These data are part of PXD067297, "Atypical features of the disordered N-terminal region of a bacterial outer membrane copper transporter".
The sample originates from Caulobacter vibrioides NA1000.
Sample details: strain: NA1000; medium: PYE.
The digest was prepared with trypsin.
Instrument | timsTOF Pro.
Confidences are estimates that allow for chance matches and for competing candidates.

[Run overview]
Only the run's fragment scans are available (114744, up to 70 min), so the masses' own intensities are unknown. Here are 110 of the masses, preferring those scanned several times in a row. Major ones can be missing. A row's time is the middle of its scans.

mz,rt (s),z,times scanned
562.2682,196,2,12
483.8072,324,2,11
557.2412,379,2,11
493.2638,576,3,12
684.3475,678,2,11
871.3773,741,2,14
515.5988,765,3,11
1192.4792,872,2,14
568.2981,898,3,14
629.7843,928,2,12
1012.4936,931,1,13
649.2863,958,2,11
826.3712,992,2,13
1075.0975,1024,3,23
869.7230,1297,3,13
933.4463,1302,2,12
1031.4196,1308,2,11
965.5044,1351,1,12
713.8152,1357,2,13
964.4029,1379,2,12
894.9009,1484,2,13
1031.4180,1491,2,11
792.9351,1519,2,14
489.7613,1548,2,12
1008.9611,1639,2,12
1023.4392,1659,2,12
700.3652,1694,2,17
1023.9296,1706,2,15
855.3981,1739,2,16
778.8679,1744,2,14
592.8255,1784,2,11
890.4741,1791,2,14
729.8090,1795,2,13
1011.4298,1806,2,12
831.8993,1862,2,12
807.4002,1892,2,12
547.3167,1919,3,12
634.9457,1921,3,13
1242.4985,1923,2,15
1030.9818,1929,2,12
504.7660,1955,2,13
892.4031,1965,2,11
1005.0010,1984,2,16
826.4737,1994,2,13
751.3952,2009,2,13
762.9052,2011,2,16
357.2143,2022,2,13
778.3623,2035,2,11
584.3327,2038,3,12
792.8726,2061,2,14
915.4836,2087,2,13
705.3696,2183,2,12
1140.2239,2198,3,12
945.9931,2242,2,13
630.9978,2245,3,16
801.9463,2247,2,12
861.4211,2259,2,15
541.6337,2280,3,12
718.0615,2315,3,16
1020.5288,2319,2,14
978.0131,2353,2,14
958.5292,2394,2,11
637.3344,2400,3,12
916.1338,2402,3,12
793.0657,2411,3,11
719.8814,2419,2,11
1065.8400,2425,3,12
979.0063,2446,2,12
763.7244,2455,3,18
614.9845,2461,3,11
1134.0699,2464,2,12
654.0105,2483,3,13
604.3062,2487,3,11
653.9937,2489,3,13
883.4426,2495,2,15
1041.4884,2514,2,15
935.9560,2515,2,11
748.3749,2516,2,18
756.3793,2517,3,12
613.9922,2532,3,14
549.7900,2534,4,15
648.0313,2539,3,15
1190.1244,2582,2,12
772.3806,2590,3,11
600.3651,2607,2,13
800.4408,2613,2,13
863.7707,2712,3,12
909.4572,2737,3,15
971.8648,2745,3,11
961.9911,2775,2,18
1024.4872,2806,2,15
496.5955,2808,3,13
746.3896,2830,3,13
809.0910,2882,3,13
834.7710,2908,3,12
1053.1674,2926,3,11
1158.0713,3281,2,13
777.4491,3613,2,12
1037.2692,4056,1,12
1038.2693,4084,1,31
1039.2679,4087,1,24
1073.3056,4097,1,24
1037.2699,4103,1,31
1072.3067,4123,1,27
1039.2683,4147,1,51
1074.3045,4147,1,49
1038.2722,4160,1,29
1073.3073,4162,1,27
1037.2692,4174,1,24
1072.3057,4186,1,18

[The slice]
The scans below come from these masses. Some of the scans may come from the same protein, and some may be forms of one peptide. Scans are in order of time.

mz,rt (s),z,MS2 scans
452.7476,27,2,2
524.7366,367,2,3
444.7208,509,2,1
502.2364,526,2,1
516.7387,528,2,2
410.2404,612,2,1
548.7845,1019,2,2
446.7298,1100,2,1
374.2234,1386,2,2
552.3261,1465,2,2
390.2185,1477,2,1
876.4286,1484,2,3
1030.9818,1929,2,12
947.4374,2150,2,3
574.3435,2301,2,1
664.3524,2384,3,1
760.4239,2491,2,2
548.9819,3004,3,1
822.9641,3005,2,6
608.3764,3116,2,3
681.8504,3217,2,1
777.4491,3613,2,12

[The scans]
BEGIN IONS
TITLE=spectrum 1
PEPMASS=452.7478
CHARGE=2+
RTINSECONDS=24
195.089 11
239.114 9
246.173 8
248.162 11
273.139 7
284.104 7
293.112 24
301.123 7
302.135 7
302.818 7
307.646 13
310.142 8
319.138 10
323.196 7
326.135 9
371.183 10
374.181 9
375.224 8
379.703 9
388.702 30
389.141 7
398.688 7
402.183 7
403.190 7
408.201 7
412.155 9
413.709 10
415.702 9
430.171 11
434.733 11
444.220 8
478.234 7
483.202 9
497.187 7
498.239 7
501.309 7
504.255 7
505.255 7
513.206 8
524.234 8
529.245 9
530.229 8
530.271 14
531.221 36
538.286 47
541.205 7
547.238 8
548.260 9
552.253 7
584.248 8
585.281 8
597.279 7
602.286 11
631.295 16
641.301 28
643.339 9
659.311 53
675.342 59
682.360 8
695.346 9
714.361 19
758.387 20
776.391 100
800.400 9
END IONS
Peak annotations:
| m/z | ion |
|---|---|
| 375.224 | y3 +EVK |
| 538.286 | y4 +Y |
| 675.342 | y5 +H |
| 776.391 | y6 +T |
| 388.702 | y6(2+) |
| 530.271 | b4 |
| 659.311 | b5 +E |
| 758.387 | b6 +V |
| 641.301 | b5-H2O |
| 371.183 | b6-NH3(2+) |
| 239.114 | int(TH) |
| 293.112 | int(YE) |
| 430.171 | int(HYE) |
| 531.221 | int(THYE) |
Top candidate: KTHYEVK
Est. probability: 0.99
Alternatives: n/a
From: Cytochrome bd-type quinol oxidase, subunit 1 cydA (cydA, A0A0H3C6B6)

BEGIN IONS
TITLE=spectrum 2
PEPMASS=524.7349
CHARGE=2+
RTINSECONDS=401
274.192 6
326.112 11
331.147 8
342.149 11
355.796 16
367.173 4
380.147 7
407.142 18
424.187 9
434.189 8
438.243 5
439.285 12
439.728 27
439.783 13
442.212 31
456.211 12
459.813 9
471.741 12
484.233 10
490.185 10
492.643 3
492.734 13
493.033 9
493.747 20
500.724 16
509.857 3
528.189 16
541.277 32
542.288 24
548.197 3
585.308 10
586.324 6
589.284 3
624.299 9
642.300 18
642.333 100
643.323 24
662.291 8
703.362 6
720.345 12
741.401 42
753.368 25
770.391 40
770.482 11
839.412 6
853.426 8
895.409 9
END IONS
Peak annotations:
| m/z | ion |
|---|---|
| 541.277 | y5 |
| 642.333 | y6 +T |
| 770.391 | y7 +Q |
| 407.142 | b3 +M[+15.9949]MQ |
| 753.368 | y7-NH3 |
| 442.212 | y8-H2O(2+) |
| 490.185 | b4-H2O |
| 492.734 | precursor-CH4SO(2+) |
| 367.173 | int(GATH) |
Top candidate: M[+15.9949]MQTGATHR
Est. probability: 0.60
Alternatives: MM[+15.9949]QTGATHR (confidence 0.30)
Same sequence; the site is what is uncertain.
From: Elongation factor 4 (lepA, B8H2Z7)

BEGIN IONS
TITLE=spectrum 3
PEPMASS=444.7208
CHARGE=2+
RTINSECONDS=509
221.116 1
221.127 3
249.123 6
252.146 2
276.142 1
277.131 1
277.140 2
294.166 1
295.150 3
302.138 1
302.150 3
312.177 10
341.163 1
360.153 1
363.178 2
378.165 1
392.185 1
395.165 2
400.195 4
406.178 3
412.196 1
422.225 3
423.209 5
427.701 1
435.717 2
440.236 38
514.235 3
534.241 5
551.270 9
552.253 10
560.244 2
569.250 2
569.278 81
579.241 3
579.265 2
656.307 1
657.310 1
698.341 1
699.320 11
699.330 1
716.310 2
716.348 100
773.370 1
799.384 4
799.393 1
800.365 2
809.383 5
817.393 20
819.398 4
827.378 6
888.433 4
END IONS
Peak annotations:
| m/z | ion |
|---|---|
| 312.177 | y2 +HR |
| 440.236 | y3 +Q |
| 569.278 | y4 +E |
| 716.348 | y5 +F |
| 817.393 | y6 +T |
| 294.166 | y2-H2O |
| 295.150 | y2-NH3 |
| 422.225 | y3-H2O |
| 423.209 | y3-NH3 |
| 551.270 | y4-H2O |
| 552.253 | y4-NH3 |
| 698.341 | y5-H2O |
| 699.320 | y5-NH3 |
| 799.384 | y6-H2O |
| 800.365 | y6-NH3 |
| 400.195 | y6-H2O(2+) |
| 302.150 | b3-H2O |
| 435.717 | precursor-H2O(2+) |
| 888.433 | precursor |
| 221.127 | int(TF-CO) |
| 249.123 | int(TF) |
| 360.153 | int(TFE-H2O) |
| 378.165 | int(TFE) |
| 395.165 | int(EQH) |
Top candidate: ATFEQHR
Est. probability: 0.99
Alternatives: n/a
From: Cytochrome bd-type quinol oxidase, subunit 1 cydA (cydA, A0A0H3C6B6)

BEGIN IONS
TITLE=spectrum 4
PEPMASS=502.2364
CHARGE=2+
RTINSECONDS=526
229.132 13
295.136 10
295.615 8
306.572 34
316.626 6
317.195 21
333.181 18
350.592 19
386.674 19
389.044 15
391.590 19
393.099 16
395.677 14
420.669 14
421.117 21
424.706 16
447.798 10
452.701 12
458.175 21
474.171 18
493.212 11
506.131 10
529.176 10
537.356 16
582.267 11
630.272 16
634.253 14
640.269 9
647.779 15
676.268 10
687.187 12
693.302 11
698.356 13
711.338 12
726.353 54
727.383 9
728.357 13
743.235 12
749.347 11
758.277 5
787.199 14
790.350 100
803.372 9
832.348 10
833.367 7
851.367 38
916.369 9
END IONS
Peak annotations:
| m/z | ion |
|---|---|
| 317.195 | y3 +AAR |
| 693.302 | y6 +NDM[+15.9949] |
| 790.350 | y7 +P |
| 395.677 | y7(2+) |
| 452.701 | y8(2+) +N |
| 229.132 | y2-NH3 |
| 676.268 | y6-NH3 |
| 726.353 | y7-CH4SO |
| 386.674 | y7-H2O(2+) |
Top candidate: VNPNDM[+15.9949]AAR
Est. probability: 0.95
Alternatives: n/a
From: Cytochrome bd-type quinol oxidase, subunit 1 cydA (cydA, A0A0H3C6B6)

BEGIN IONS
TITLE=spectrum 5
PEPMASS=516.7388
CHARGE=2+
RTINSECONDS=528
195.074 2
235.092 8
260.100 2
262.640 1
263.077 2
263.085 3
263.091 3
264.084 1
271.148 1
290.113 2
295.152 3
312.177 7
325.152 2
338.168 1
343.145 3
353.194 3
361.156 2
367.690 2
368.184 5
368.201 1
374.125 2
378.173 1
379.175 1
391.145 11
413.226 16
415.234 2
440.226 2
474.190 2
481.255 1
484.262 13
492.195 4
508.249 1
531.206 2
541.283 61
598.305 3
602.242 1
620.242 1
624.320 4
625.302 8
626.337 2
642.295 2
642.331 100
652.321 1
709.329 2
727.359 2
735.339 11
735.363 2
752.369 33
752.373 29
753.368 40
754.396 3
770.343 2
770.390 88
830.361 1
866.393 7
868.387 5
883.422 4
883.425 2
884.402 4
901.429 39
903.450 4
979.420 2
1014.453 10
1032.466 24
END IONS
Peak annotations:
| m/z | ion |
|---|---|
| 312.177 | y2 +HR |
| 413.226 | y3 +T |
| 484.262 | y4 +A |
| 541.283 | y5 +G |
| 271.148 | y5(2+) |
| 642.331 | y6 +T |
| 770.390 | y7 +Q |
| 901.429 | y8 +M |
| 263.091 | b2 +MM |
| 391.145 | b3 +Q |
| 492.195 | b4 +T |
| 295.152 | y2-NH3 |
| 624.320 | y6-H2O |
| 625.302 | y6-NH3 |
| 752.373 | y7-H2O |
| 753.368 | y7-NH3 |
| 883.422 | y8-H2O |
| 884.402 | y8-NH3 |
| 374.125 | b3-NH3 |
| 474.190 | b4-H2O |
| 531.206 | b5-H2O |
| 602.242 | b6-H2O |
| 235.092 | a2 |
| 1032.466 | precursor |
| 343.145 | int(MQT-H2O) |
| 361.156 | int(MQT) |
Top candidate: MMQTGATHR
Est. probability: 0.99
Alternatives: n/a
From: Elongation factor 4 (lepA, B8H2Z7)

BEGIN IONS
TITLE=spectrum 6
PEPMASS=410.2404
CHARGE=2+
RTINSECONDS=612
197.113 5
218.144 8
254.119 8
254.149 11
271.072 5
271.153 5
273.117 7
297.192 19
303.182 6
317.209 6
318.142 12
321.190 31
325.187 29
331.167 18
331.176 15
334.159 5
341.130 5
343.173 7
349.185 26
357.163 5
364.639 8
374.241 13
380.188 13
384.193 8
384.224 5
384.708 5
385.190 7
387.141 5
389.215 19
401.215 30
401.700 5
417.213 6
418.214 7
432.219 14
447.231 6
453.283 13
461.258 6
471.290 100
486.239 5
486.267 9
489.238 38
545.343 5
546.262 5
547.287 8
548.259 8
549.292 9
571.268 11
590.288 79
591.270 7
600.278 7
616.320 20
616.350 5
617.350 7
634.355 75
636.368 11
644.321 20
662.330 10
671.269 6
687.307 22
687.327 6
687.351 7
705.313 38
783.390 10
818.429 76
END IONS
Peak annotations:
| m/z | ion |
|---|---|
| 374.241 | y4 |
| 471.290 | y5 +P |
| 634.355 | y6 +Y |
| 349.185 | b3 +GKY |
| 331.176 | b3-H2O |
| 486.239 | b5-NH3 |
| 321.190 | a3 |
| 254.149 | int(PGV) |
| 318.142 | int(YPG) |
| 325.187 | int(PGVA) |
| 389.215 | int(KYP) |
| 417.213 | int(YPGV) |
Top candidate: GKYPGVAK
Est. probability: 0.90
Alternatives: n/a
From: Cytochrome bd-type quinol oxidase, subunit 1 cydA (cydA, A0A0H3C6B6)

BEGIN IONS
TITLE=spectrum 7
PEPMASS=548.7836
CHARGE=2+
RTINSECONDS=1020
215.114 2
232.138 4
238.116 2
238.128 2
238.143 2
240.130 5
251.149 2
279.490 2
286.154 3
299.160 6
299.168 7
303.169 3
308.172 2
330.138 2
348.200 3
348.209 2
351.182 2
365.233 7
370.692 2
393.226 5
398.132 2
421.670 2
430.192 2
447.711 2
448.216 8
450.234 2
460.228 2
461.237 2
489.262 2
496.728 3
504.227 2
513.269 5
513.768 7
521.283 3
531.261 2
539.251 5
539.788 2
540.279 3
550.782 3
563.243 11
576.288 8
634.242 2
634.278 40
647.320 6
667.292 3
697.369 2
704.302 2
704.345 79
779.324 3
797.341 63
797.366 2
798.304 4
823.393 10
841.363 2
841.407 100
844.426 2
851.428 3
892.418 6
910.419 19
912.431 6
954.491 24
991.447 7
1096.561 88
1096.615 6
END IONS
Peak annotations:
| m/z | ion |
|---|---|
| 489.262 | y4 |
| 576.288 | y5 +S |
| 647.320 | y6 +A |
| 704.345 | y7 +G |
| 841.407 | y8 +H |
| 954.491 | y9 +I |
| 513.269 | y10(2+) +A |
| 393.226 | b4 |
| 521.283 | b6 +GA |
| 851.428 | b9 +SWG |
| 286.154 | y3-NH3 |
| 823.393 | y8-H2O |
| 539.788 | precursor-H2O(2+) |
| 540.279 | precursor-NH3(2+) |
| 1096.561 | precursor |
| 251.149 | int(IH) |
| 308.172 | int(IHG) |
Top candidate: AAIHGASWGAR
Est. probability: 0.99
Alternatives: n/a
From: Killing protein CdzD (cdzD, A0A0H3J1I9)

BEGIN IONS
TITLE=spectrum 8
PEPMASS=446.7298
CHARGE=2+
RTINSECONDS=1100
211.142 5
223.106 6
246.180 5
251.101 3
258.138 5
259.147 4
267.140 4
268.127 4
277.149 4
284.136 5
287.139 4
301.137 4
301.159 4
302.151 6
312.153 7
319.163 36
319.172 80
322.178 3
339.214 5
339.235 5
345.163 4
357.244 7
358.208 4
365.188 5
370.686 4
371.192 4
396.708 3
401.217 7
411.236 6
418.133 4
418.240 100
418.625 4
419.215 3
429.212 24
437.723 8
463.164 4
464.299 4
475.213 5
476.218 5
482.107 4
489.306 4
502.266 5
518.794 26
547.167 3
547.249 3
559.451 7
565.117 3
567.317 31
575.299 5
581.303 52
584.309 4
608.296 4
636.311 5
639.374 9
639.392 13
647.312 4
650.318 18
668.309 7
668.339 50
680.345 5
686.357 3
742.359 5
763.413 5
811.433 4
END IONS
Peak annotations:
| m/z | ion |
|---|---|
| 319.172 | y3 +GSR |
| 418.240 | y4 +V |
| 581.303 | y5 +Y |
| 668.339 | y6 +S |
| 312.153 | b3 +E[-18.0106]LS |
| 475.213 | b4 +Y |
| 301.159 | y3-H2O |
| 302.151 | y3-NH3 |
| 401.217 | y4-NH3 |
| 650.318 | y6-H2O |
| 763.413 | y7-H2O |
| 437.723 | precursor-H2O(2+) |
| 223.106 | int(SY-CO) |
| 251.101 | int(SY) |
Top candidate: E[-18.0106]LSYVGSR
Est. probability: 0.65
Alternatives: ELS[-18.0106]YVGSR (confidence 0.20)
Same sequence; the site is what is uncertain.
From: Elongation factor 4 (lepA, B8H2Z7)

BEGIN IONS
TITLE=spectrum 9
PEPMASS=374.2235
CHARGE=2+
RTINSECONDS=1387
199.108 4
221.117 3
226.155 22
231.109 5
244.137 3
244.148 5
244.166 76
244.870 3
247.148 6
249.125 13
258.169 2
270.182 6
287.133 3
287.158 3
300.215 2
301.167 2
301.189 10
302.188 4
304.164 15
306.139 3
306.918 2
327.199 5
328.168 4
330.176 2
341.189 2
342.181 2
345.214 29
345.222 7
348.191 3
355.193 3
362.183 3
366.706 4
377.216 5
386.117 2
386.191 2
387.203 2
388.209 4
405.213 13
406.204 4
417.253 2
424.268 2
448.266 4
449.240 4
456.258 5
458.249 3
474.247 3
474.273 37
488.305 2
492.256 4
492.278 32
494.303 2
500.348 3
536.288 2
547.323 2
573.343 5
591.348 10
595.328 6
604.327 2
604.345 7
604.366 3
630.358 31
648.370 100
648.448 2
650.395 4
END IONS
Peak annotations:
| m/z | ion |
|---|---|
| 244.166 | y2 +PK |
| 345.214 | y3 +T |
| 492.278 | y4 +F |
| 591.348 | y5 +V |
| 648.370 | y6 +G |
| 226.155 | y2-H2O |
| 327.199 | y3-H2O |
| 474.273 | y4-H2O |
| 573.343 | y5-H2O |
| 630.358 | y6-H2O |
| 199.108 | int(TP) |
| 249.125 | int(FT) |
| 304.164 | int(GVF) |
| 348.191 | int(VFT) |
| 405.213 | int(GVFT) |
Top candidate: VGVFTPK
Est. probability: 0.99
Alternatives: n/a
From: Elongation factor 4 (lepA, B8H2Z7)

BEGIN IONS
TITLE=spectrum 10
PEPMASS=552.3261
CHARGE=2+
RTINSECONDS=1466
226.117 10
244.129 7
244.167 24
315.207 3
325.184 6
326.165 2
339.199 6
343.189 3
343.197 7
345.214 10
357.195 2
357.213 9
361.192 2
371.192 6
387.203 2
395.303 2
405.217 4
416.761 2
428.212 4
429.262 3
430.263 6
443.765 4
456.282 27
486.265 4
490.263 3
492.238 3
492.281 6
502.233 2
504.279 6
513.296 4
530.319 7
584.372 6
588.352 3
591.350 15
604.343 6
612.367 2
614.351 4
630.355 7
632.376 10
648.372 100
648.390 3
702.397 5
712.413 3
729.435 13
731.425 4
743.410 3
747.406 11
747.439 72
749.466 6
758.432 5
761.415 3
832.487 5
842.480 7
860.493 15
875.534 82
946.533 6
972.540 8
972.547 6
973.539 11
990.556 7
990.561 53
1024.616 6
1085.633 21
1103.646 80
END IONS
Compared with scan 9, the neutral mass is about 356.21 Da heavier. Shared peaks include that scan's y2, y3, y4, y5 and y6.
Peak annotations:
| m/z | ion |
|---|---|
| 244.167 | y2 +PK |
| 345.214 | y3 +T |
| 492.281 | y4 +F |
| 591.350 | y5 +V |
| 648.372 | y6 +G |
| 747.439 | y7 +V |
| 875.534 | y8 +K |
| 990.561 | y9 +D |
| 357.213 | b3 +IDK |
| 456.282 | b4 +V |
| 612.367 | b6 +GV |
| 860.493 | b8 +FT |
| 630.355 | y6-H2O |
| 729.435 | y7-H2O |
| 429.262 | y8-H2O(2+) |
| 972.547 | y9-H2O |
| 973.539 | y9-NH3 |
| 339.199 | b3-H2O |
| 842.480 | b8-H2O |
| 584.372 | a6 |
| 832.487 | a8 |
| 1103.646 | precursor |
| 244.129 | int(DK) |
| 343.197 | int(DKV) |
Top candidate: IDKVGVFTPK
Est. probability: 0.99
Alternatives: n/a
From: Elongation factor 4 (lepA, B8H2Z7)

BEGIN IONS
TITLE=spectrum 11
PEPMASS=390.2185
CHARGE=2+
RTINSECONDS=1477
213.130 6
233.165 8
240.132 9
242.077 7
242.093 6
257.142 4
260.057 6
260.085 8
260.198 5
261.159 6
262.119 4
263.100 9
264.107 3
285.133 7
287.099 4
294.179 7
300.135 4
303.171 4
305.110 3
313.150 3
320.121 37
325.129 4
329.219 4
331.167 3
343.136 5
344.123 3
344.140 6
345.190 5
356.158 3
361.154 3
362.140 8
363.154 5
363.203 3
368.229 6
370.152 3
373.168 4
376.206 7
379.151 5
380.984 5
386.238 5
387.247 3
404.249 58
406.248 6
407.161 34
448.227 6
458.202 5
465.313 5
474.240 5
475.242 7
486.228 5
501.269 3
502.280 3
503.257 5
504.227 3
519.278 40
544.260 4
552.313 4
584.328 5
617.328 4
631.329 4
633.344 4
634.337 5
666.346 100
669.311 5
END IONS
Peak annotations:
| m/z | ion |
|---|---|
| 260.198 | y2 +LK |
| 404.249 | y4 +GS |
| 519.278 | y5 +D |
| 666.346 | y6 +F |
| 261.159 | b2 +IF |
| 329.219 | y3-H2O |
| 386.238 | y4-H2O |
| 501.269 | y5-H2O |
| 233.165 | a2 |
Top candidate: IFDGSLK
Est. probability: 0.90
Alternatives: n/a
From: Elongation factor 4 (lepA, B8H2Z7)

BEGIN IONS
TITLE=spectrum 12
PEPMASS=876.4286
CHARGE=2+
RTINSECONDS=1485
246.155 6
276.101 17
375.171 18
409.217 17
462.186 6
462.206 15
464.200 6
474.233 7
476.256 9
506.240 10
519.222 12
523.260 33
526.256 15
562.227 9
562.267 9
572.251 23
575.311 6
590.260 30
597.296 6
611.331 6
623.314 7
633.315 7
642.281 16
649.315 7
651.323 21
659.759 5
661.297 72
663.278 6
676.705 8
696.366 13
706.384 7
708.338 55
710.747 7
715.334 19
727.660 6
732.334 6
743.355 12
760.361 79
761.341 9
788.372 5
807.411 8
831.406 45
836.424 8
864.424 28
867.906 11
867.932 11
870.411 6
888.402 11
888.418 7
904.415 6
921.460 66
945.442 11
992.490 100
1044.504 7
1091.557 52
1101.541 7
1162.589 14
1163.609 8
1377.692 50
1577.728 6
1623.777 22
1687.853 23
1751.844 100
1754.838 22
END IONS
Peak annotations:
| m/z | ion |
|---|---|
| 246.155 | y2 +AR |
| 409.217 | y3 +Y |
| 523.260 | y4 +N |
| 651.323 | y6 +GA |
| 708.338 | y7 +G |
| 807.411 | y8 +V |
| 864.424 | y9 +G |
| 921.460 | y10 +G |
| 992.490 | y11 +A |
| 1091.557 | y12 +V |
| 1162.589 | y13 +A |
| 1377.692 | y16 +SGA |
| 1623.777 | y18 +M[+15.9949]V |
| 276.101 | b3 +GAM[+15.9949] |
| 375.171 | b4 +V |
| 462.206 | b5 +S |
| 519.222 | b6 +G |
| 590.260 | b7 +A |
| 661.297 | b8 +A |
| 760.361 | b9 +V |
| 831.406 | b10 +A |
| 888.418 | b11 +G |
| 945.442 | b12 +G |
| 1044.504 | b13 +V |
| 1101.541 | b14 +G |
| 1577.728 | b19 |
| 506.240 | y4-NH3 |
| 904.415 | y10-NH3 |
| 572.251 | b7-H2O |
| 597.296 | b8-CH4SO |
| 696.366 | b9-CH4SO |
| 870.411 | b11-H2O |
| 562.267 | a7 |
| 867.906 | precursor-NH3(2+) |
| 1751.844 | precursor |
Top candidate: GAM[+15.9949]VSGAAVAGGVGGANYAR
Est. probability: 0.99
Alternatives: n/a
From: Killing protein CdzD (cdzD, A0A0H3J1I9)

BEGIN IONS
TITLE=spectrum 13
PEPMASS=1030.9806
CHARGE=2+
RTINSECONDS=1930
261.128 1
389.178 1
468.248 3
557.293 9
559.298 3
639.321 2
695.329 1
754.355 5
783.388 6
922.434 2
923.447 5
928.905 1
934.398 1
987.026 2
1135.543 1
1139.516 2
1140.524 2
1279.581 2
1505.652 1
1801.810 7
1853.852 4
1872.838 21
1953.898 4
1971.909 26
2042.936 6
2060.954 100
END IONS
Peak annotations:
| m/z | ion |
|---|---|
| 557.293 | y6 |
| 783.388 | y8 +PE |
| 1139.516 | y12 |
| 389.178 | b4 |
| 639.321 | b6 +LH |
| 754.355 | b7 +D |
| 922.434 | b9 +PA |
| 1801.810 | b18 |
| 1872.838 | b19 +A |
| 1971.909 | b20 +V |
| 1953.898 | b20-H2O |
| 2060.954 | precursor |
| 468.248 | int(PEAAV) |
| 1140.524 | y12 isotope |
Top candidate: GPYALHDPAPDGSPEPEAAVA
Est. probability: 0.90
Alternatives: n/a
From: Cytochrome bd-type quinol oxidase, subunit 1 cydA (cydA, A0A0H3C6B6)

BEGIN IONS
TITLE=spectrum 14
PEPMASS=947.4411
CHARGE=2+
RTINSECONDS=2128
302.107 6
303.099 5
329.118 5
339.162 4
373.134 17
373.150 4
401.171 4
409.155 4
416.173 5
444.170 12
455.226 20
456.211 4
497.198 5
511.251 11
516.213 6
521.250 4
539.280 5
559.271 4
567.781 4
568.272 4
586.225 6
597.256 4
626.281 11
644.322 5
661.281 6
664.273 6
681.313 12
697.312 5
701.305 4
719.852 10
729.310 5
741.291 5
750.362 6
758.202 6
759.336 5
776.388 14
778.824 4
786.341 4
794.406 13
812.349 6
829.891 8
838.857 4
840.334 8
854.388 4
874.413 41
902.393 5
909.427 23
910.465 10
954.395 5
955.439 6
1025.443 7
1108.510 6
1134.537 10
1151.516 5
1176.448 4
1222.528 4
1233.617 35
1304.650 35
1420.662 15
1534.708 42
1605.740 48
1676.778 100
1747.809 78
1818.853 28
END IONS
Peak annotations:
| m/z | ion |
|---|---|
| 661.281 | y8 |
| 455.226 | b5 |
| 681.313 | b7 +PE |
| 794.406 | b8 +L |
| 909.427 | b9 +D |
| 1134.537 | b11 +PQ |
| 1233.617 | b12 +V |
| 1304.650 | b13 +A |
| 1534.708 | b15 +DD |
| 1605.740 | b16 +A |
| 1676.778 | b17 +A |
| 1747.809 | b18 +A |
| 1818.853 | b19 +A |
| 776.388 | b8-H2O |
| 373.134 | int(ADDA) |
| 401.171 | int(VADD) |
| 511.251 | int(PQVAD) |
| 626.281 | int(PQVADD) |
Top candidate: QTGPAPELDPQVADDAAAAG
Est. probability: 0.99
Alternatives: n/a
From: Uncharacterized protein (CCNA_01581, A0A0H3C8B7)

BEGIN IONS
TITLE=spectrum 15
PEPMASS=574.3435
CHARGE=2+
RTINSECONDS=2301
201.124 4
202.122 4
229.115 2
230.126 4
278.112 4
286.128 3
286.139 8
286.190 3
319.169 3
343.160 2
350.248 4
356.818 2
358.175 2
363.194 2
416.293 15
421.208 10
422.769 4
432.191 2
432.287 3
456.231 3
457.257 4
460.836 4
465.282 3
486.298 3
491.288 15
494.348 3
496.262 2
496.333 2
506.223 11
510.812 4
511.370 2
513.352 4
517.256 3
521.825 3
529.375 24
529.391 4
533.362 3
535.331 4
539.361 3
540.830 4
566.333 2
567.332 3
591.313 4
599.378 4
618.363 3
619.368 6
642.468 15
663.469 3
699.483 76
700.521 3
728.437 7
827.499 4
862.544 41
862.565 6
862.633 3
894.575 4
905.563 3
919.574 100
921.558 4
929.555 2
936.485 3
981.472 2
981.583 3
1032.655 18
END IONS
Peak annotations:
| m/z | ion |
|---|---|
| 416.293 | y3 +LKR |
| 529.375 | y4 +L |
| 642.468 | y5 +L |
| 699.483 | y6 +G |
| 350.248 | y6(2+) |
| 862.544 | y7 +Y |
| 919.574 | y8 +G |
| 1032.655 | y9 +L |
| 229.115 | b2 +DL |
| 286.139 | b3 +G |
| 506.223 | b5 +YG |
| 286.190 | y2-NH3 |
| 511.370 | y4-H2O |
| 201.124 | a2 |
| 278.112 | int(GYG) |
Top candidate: DLGYGLLLKR
Est. probability: 0.99
Alternatives: n/a
From: Cytochrome bd-type quinol oxidase, subunit 1 cydA (cydA, A0A0H3C6B6)

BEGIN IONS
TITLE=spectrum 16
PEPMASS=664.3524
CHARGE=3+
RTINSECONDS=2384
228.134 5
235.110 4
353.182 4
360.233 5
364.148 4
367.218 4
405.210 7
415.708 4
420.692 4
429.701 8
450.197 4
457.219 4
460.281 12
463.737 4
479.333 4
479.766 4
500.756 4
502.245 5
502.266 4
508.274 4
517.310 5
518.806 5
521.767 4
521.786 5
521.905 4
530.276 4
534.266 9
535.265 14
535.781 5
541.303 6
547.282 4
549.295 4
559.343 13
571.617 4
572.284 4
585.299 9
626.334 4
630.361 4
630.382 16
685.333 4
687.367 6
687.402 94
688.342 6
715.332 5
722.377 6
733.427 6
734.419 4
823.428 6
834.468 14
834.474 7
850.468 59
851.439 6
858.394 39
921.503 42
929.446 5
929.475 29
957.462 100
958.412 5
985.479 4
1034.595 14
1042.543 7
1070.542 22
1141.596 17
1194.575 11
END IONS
Peak annotations:
| m/z | ion |
|---|---|
| 460.281 | y4 |
| 559.343 | y5 +V |
| 630.382 | y6 +A |
| 687.402 | y7 +G |
| 850.468 | y8 +Y |
| 921.503 | y9 +A |
| 1034.595 | y10 +I |
| 585.299 | b5 |
| 858.394 | b8 +ESG |
| 429.701 | b8(2+) |
| 957.462 | b9 +V |
| 1070.542 | b10 +I |
| 535.781 | b10(2+) |
| 1141.596 | b11 +A |
| 630.361 | y13-H2O(2+) |
| 420.692 | b8-H2O(2+) |
| 228.134 | int(GAV) |
| 405.210 | int(IAYG) |
Top candidate: AEDRIESGVIAYGAVEALK
Est. probability: 0.99
Alternatives: n/a
From: Cytochrome bd-type quinol oxidase, subunit 1 cydA (cydA, A0A0H3C6B6)

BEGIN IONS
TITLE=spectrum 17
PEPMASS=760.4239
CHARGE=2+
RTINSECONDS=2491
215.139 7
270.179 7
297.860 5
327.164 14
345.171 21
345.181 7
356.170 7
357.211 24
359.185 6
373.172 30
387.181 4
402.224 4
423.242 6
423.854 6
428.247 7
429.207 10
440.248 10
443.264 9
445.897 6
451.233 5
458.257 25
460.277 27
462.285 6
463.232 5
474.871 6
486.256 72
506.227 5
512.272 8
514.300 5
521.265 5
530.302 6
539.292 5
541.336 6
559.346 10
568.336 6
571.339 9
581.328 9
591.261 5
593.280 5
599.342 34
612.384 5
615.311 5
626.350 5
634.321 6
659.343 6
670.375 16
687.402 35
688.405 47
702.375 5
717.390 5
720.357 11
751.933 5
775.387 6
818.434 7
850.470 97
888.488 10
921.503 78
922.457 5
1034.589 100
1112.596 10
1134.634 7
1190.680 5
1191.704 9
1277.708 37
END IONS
Relative to scan 16, the neutral mass is about 471.20 Da lighter. Recurring here: scan 16's y4, y5, y7, y8, y9 and y10. Moved by the same mass: scan 16's b9 to 486.256 (b5 here), b10 to 599.342 (b6 here).
Peak annotations:
| m/z | ion |
|---|---|
| 460.277 | y4 |
| 559.346 | y5 +V |
| 687.402 | y7 +GA |
| 850.470 | y8 +Y |
| 921.503 | y9 +A |
| 1034.589 | y10 +I |
| 1190.680 | y12 +GV |
| 1277.708 | y13 +S |
| 486.256 | b5 |
| 599.342 | b6 +I |
| 670.375 | b7 +A |
| 541.336 | y5-H2O |
| 581.328 | b6-H2O |
| 215.139 | a2 |
| 458.257 | a5 |
| 270.179 | int(GVI) |
| 357.211 | int(SGVI) |
| 373.172 | int(ESGV) |
Top candidate: IESGVIAYGAVEALK
Est. probability: 0.99
Alternatives: n/a
From: Cytochrome bd-type quinol oxidase, subunit 1 cydA (cydA, A0A0H3C6B6)

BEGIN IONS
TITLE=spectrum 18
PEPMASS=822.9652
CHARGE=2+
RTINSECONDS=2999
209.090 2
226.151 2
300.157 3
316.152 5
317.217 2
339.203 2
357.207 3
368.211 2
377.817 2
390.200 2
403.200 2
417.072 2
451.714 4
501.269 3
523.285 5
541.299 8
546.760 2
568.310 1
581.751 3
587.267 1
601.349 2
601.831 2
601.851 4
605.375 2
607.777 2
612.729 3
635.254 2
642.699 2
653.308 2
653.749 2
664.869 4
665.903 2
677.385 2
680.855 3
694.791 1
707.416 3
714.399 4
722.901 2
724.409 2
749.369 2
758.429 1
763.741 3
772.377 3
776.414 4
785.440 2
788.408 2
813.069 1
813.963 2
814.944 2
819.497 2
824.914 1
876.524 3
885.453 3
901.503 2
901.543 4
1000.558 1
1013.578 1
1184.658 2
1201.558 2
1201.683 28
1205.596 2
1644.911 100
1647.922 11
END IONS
Peak annotations:
| m/z | ion |
|---|---|
| 317.217 | y3 +VAK |
| 819.497 | y7 |
| 876.524 | y8 +G |
| 1201.683 | y11 +PVE |
| 601.349 | y11(2+) |
| 722.901 | y13(2+) +DK |
| 316.152 | b3 +SLD |
| 541.299 | b5 +KP |
| 664.869 | b12(2+) |
| 714.399 | b13(2+) +V |
| 1184.658 | y11-NH3 |
| 523.285 | b5-H2O |
| 813.963 | precursor-H2O(2+) |
| 300.157 | int(EGI) |
| 390.200 | int(IFE) |
Top candidate: SLDKPVEGIFELVAK
Est. probability: 0.99
Alternatives: n/a
From: Cytochrome bd-type quinol oxidase, subunit 1 cydA (cydA, A0A0H3C6B6)

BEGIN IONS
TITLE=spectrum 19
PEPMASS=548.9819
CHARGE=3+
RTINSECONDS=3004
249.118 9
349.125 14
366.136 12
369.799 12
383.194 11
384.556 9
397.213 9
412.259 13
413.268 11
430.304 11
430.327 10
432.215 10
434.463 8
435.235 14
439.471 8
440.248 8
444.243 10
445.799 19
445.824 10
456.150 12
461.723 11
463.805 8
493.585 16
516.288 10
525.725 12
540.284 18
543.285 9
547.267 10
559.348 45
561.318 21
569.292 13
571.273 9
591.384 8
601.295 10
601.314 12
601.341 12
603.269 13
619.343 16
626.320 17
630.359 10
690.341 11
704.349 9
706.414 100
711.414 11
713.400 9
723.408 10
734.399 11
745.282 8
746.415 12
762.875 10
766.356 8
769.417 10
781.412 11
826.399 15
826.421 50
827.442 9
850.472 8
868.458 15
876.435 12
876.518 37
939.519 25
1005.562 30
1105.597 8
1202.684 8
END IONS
Peak annotations:
| m/z | ion |
|---|---|
| 430.304 | y4 |
| 559.348 | y5 +E |
| 706.414 | y6 +F |
| 876.518 | y8 +GI |
| 1005.562 | y9 +E |
| 601.341 | y11(2+) +PV |
| 444.243 | b4 |
| 769.417 | b7 +PVE |
| 826.421 | b8 +G |
| 939.519 | b9 +I |
| 413.268 | y4-NH3 |
| 383.194 | int(PVEG) |
| 440.248 | int(DKPV) |
Top candidate: SLDKPVEGIFELVAK
Est. probability: 0.90
Alternatives: n/a
From: Cytochrome bd-type quinol oxidase, subunit 1 cydA (cydA, A0A0H3C6B6)

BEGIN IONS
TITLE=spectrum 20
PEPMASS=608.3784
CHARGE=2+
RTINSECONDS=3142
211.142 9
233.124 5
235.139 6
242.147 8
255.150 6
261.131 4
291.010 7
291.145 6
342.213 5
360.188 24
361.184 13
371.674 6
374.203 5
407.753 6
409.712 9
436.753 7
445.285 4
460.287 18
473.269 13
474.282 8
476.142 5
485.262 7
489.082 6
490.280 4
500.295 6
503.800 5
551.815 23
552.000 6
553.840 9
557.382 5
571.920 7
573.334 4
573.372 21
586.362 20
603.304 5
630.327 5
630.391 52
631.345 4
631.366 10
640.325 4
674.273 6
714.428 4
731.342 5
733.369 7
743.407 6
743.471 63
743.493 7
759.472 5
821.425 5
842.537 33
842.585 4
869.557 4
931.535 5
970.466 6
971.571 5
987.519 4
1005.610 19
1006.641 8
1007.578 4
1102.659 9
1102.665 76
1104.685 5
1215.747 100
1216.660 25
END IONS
Peak annotations:
| m/z | ion |
|---|---|
| 460.287 | y4 |
| 573.372 | y5 +L |
| 630.391 | y6 +G |
| 743.471 | y7 +L |
| 842.537 | y8 +V |
| 1005.610 | y9 +Y |
| 1102.659 | y10 +P |
| 211.142 | b2 +IP |
| 374.203 | b3 +Y |
| 473.269 | b4 +V |
| 586.362 | b5 +L |
| 869.557 | b8 +GLI |
| 1215.747 | precursor |
| 360.188 | int(PYV) |
Top candidate: IPYVLGLIATR
Est. probability: 0.99
Alternatives: n/a
From: Cytochrome bd-type quinol oxidase, subunit 1 cydA (cydA, A0A0H3C6B6)

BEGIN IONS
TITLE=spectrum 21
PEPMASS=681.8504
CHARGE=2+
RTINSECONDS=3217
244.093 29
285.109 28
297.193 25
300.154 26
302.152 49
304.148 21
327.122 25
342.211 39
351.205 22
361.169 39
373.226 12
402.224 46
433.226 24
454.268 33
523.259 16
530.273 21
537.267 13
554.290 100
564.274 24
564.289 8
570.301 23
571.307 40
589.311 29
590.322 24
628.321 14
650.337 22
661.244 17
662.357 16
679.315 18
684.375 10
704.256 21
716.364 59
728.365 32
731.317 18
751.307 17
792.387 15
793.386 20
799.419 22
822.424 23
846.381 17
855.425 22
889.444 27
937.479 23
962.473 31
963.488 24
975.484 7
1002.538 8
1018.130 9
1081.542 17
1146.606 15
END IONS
Peak annotations:
| m/z | ion |
|---|---|
| 361.169 | y3 +NEV |
| 571.307 | y5 +PL |
| 799.419 | y7 +DL |
| 962.473 | y8 +Y |
| 302.152 | b3 +AMV |
| 564.289 | b5 +VY |
| 679.315 | b6 +D |
| 792.387 | b7 +L |
| 889.444 | b8 +P |
| 1002.538 | b9 +L |
| 554.290 | y5-NH3 |
Top candidate: AMVVYDLPLNEV
Est. probability: 0.99
Alternatives: n/a
From: Elongation factor 4 (lepA, B8H2Z7)

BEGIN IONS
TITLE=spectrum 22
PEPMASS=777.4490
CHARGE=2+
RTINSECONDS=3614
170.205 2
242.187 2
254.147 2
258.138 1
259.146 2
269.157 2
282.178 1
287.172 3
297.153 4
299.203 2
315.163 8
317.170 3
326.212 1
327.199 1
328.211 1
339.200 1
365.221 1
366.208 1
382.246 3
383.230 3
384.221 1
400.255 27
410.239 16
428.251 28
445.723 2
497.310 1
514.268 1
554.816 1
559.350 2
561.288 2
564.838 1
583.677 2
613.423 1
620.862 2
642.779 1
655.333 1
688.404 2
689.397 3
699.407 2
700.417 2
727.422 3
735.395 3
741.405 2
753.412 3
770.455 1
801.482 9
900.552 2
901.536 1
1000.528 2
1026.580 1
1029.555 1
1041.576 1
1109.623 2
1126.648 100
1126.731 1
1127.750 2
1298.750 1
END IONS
Peak annotations:
| m/z | ion |
|---|---|
| 559.350 | y5 |
| 688.404 | y6 +E |
| 801.482 | y7 +L |
| 900.552 | y8 +V |
| 1126.648 | y10 +PE |
| 315.163 | b4 |
| 428.251 | b5 +I |
| 753.412 | b8 +PEV |
| 1109.623 | y10-NH3 |
| 554.816 | y10-H2O(2+) |
| 689.397 | y13-H2O(2+) |
| 297.153 | b4-H2O |
| 410.239 | b5-H2O |
| 735.395 | b8-H2O |
| 287.172 | a4 |
| 400.255 | a5 |
Top candidate: TGVGIPEVLEAIVTR
Est. probability: 0.90
Alternatives: n/a
From: Elongation factor 4 (lepA, B8H2Z7)

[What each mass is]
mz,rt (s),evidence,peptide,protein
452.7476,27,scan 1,KTHYEVK,cydA
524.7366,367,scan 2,M[+15.9949]MQTGATHR (site uncertain),lepA
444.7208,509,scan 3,ATFEQHR,cydA
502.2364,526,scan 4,VNPNDM[+15.9949]AAR,cydA
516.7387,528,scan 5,MMQTGATHR,lepA
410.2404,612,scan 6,GKYPGVAK,cydA
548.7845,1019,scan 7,AAIHGASWGAR,cdzD
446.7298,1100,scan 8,E[-18.0106]LSYVGSR (site uncertain),lepA
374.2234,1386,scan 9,VGVFTPK,lepA
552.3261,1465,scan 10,IDKVGVFTPK,lepA
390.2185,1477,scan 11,IFDGSLK,lepA
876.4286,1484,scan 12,GAM[+15.9949]VSGAAVAGGVGGANYAR,cdzD
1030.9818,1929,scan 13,GPYALHDPAPDGSPEPEAAVA,cydA
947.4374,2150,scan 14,QTGPAPELDPQVADDAAAAG,Uncharacterized protein (A0A0H3C8B7)
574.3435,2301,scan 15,DLGYGLLLKR,cydA
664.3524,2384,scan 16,AEDRIESGVIAYGAVEALK,cydA
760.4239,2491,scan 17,IESGVIAYGAVEALK,cydA
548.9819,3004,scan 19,SLDKPVEGIFELVAK,cydA
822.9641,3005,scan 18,SLDKPVEGIFELVAK,cydA
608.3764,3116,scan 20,IPYVLGLIATR,cydA
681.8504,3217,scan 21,AMVVYDLPLNEV,lepA
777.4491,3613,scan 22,TGVGIPEVLEAIVTR,lepA

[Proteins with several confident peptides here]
- Scans 1, 3, 4, 6, 13, 15, 16, 17, 18, 19 and 20: 10 peptides of Cytochrome bd-type quinol oxidase, subunit 1 cydA (cydA, A0A0H3C6B6). These scans cover residues 211-218, 282-349, 351-360 and 500-520 of its 520 residues.
- Scans 2, 5, 8, 9, 10, 11, 21 and 22: 7 peptides of Elongation factor 4 (lepA, B8H2Z7). These scans cover residues 170-184, 217-223, 230-248 and 436-455 of its 602 residues.
- Scans 7 and 12: 2 peptides of Killing protein CdzD (cdzD, A0A0H3J1I9). These scans cover residues 19-49 of its 84 residues.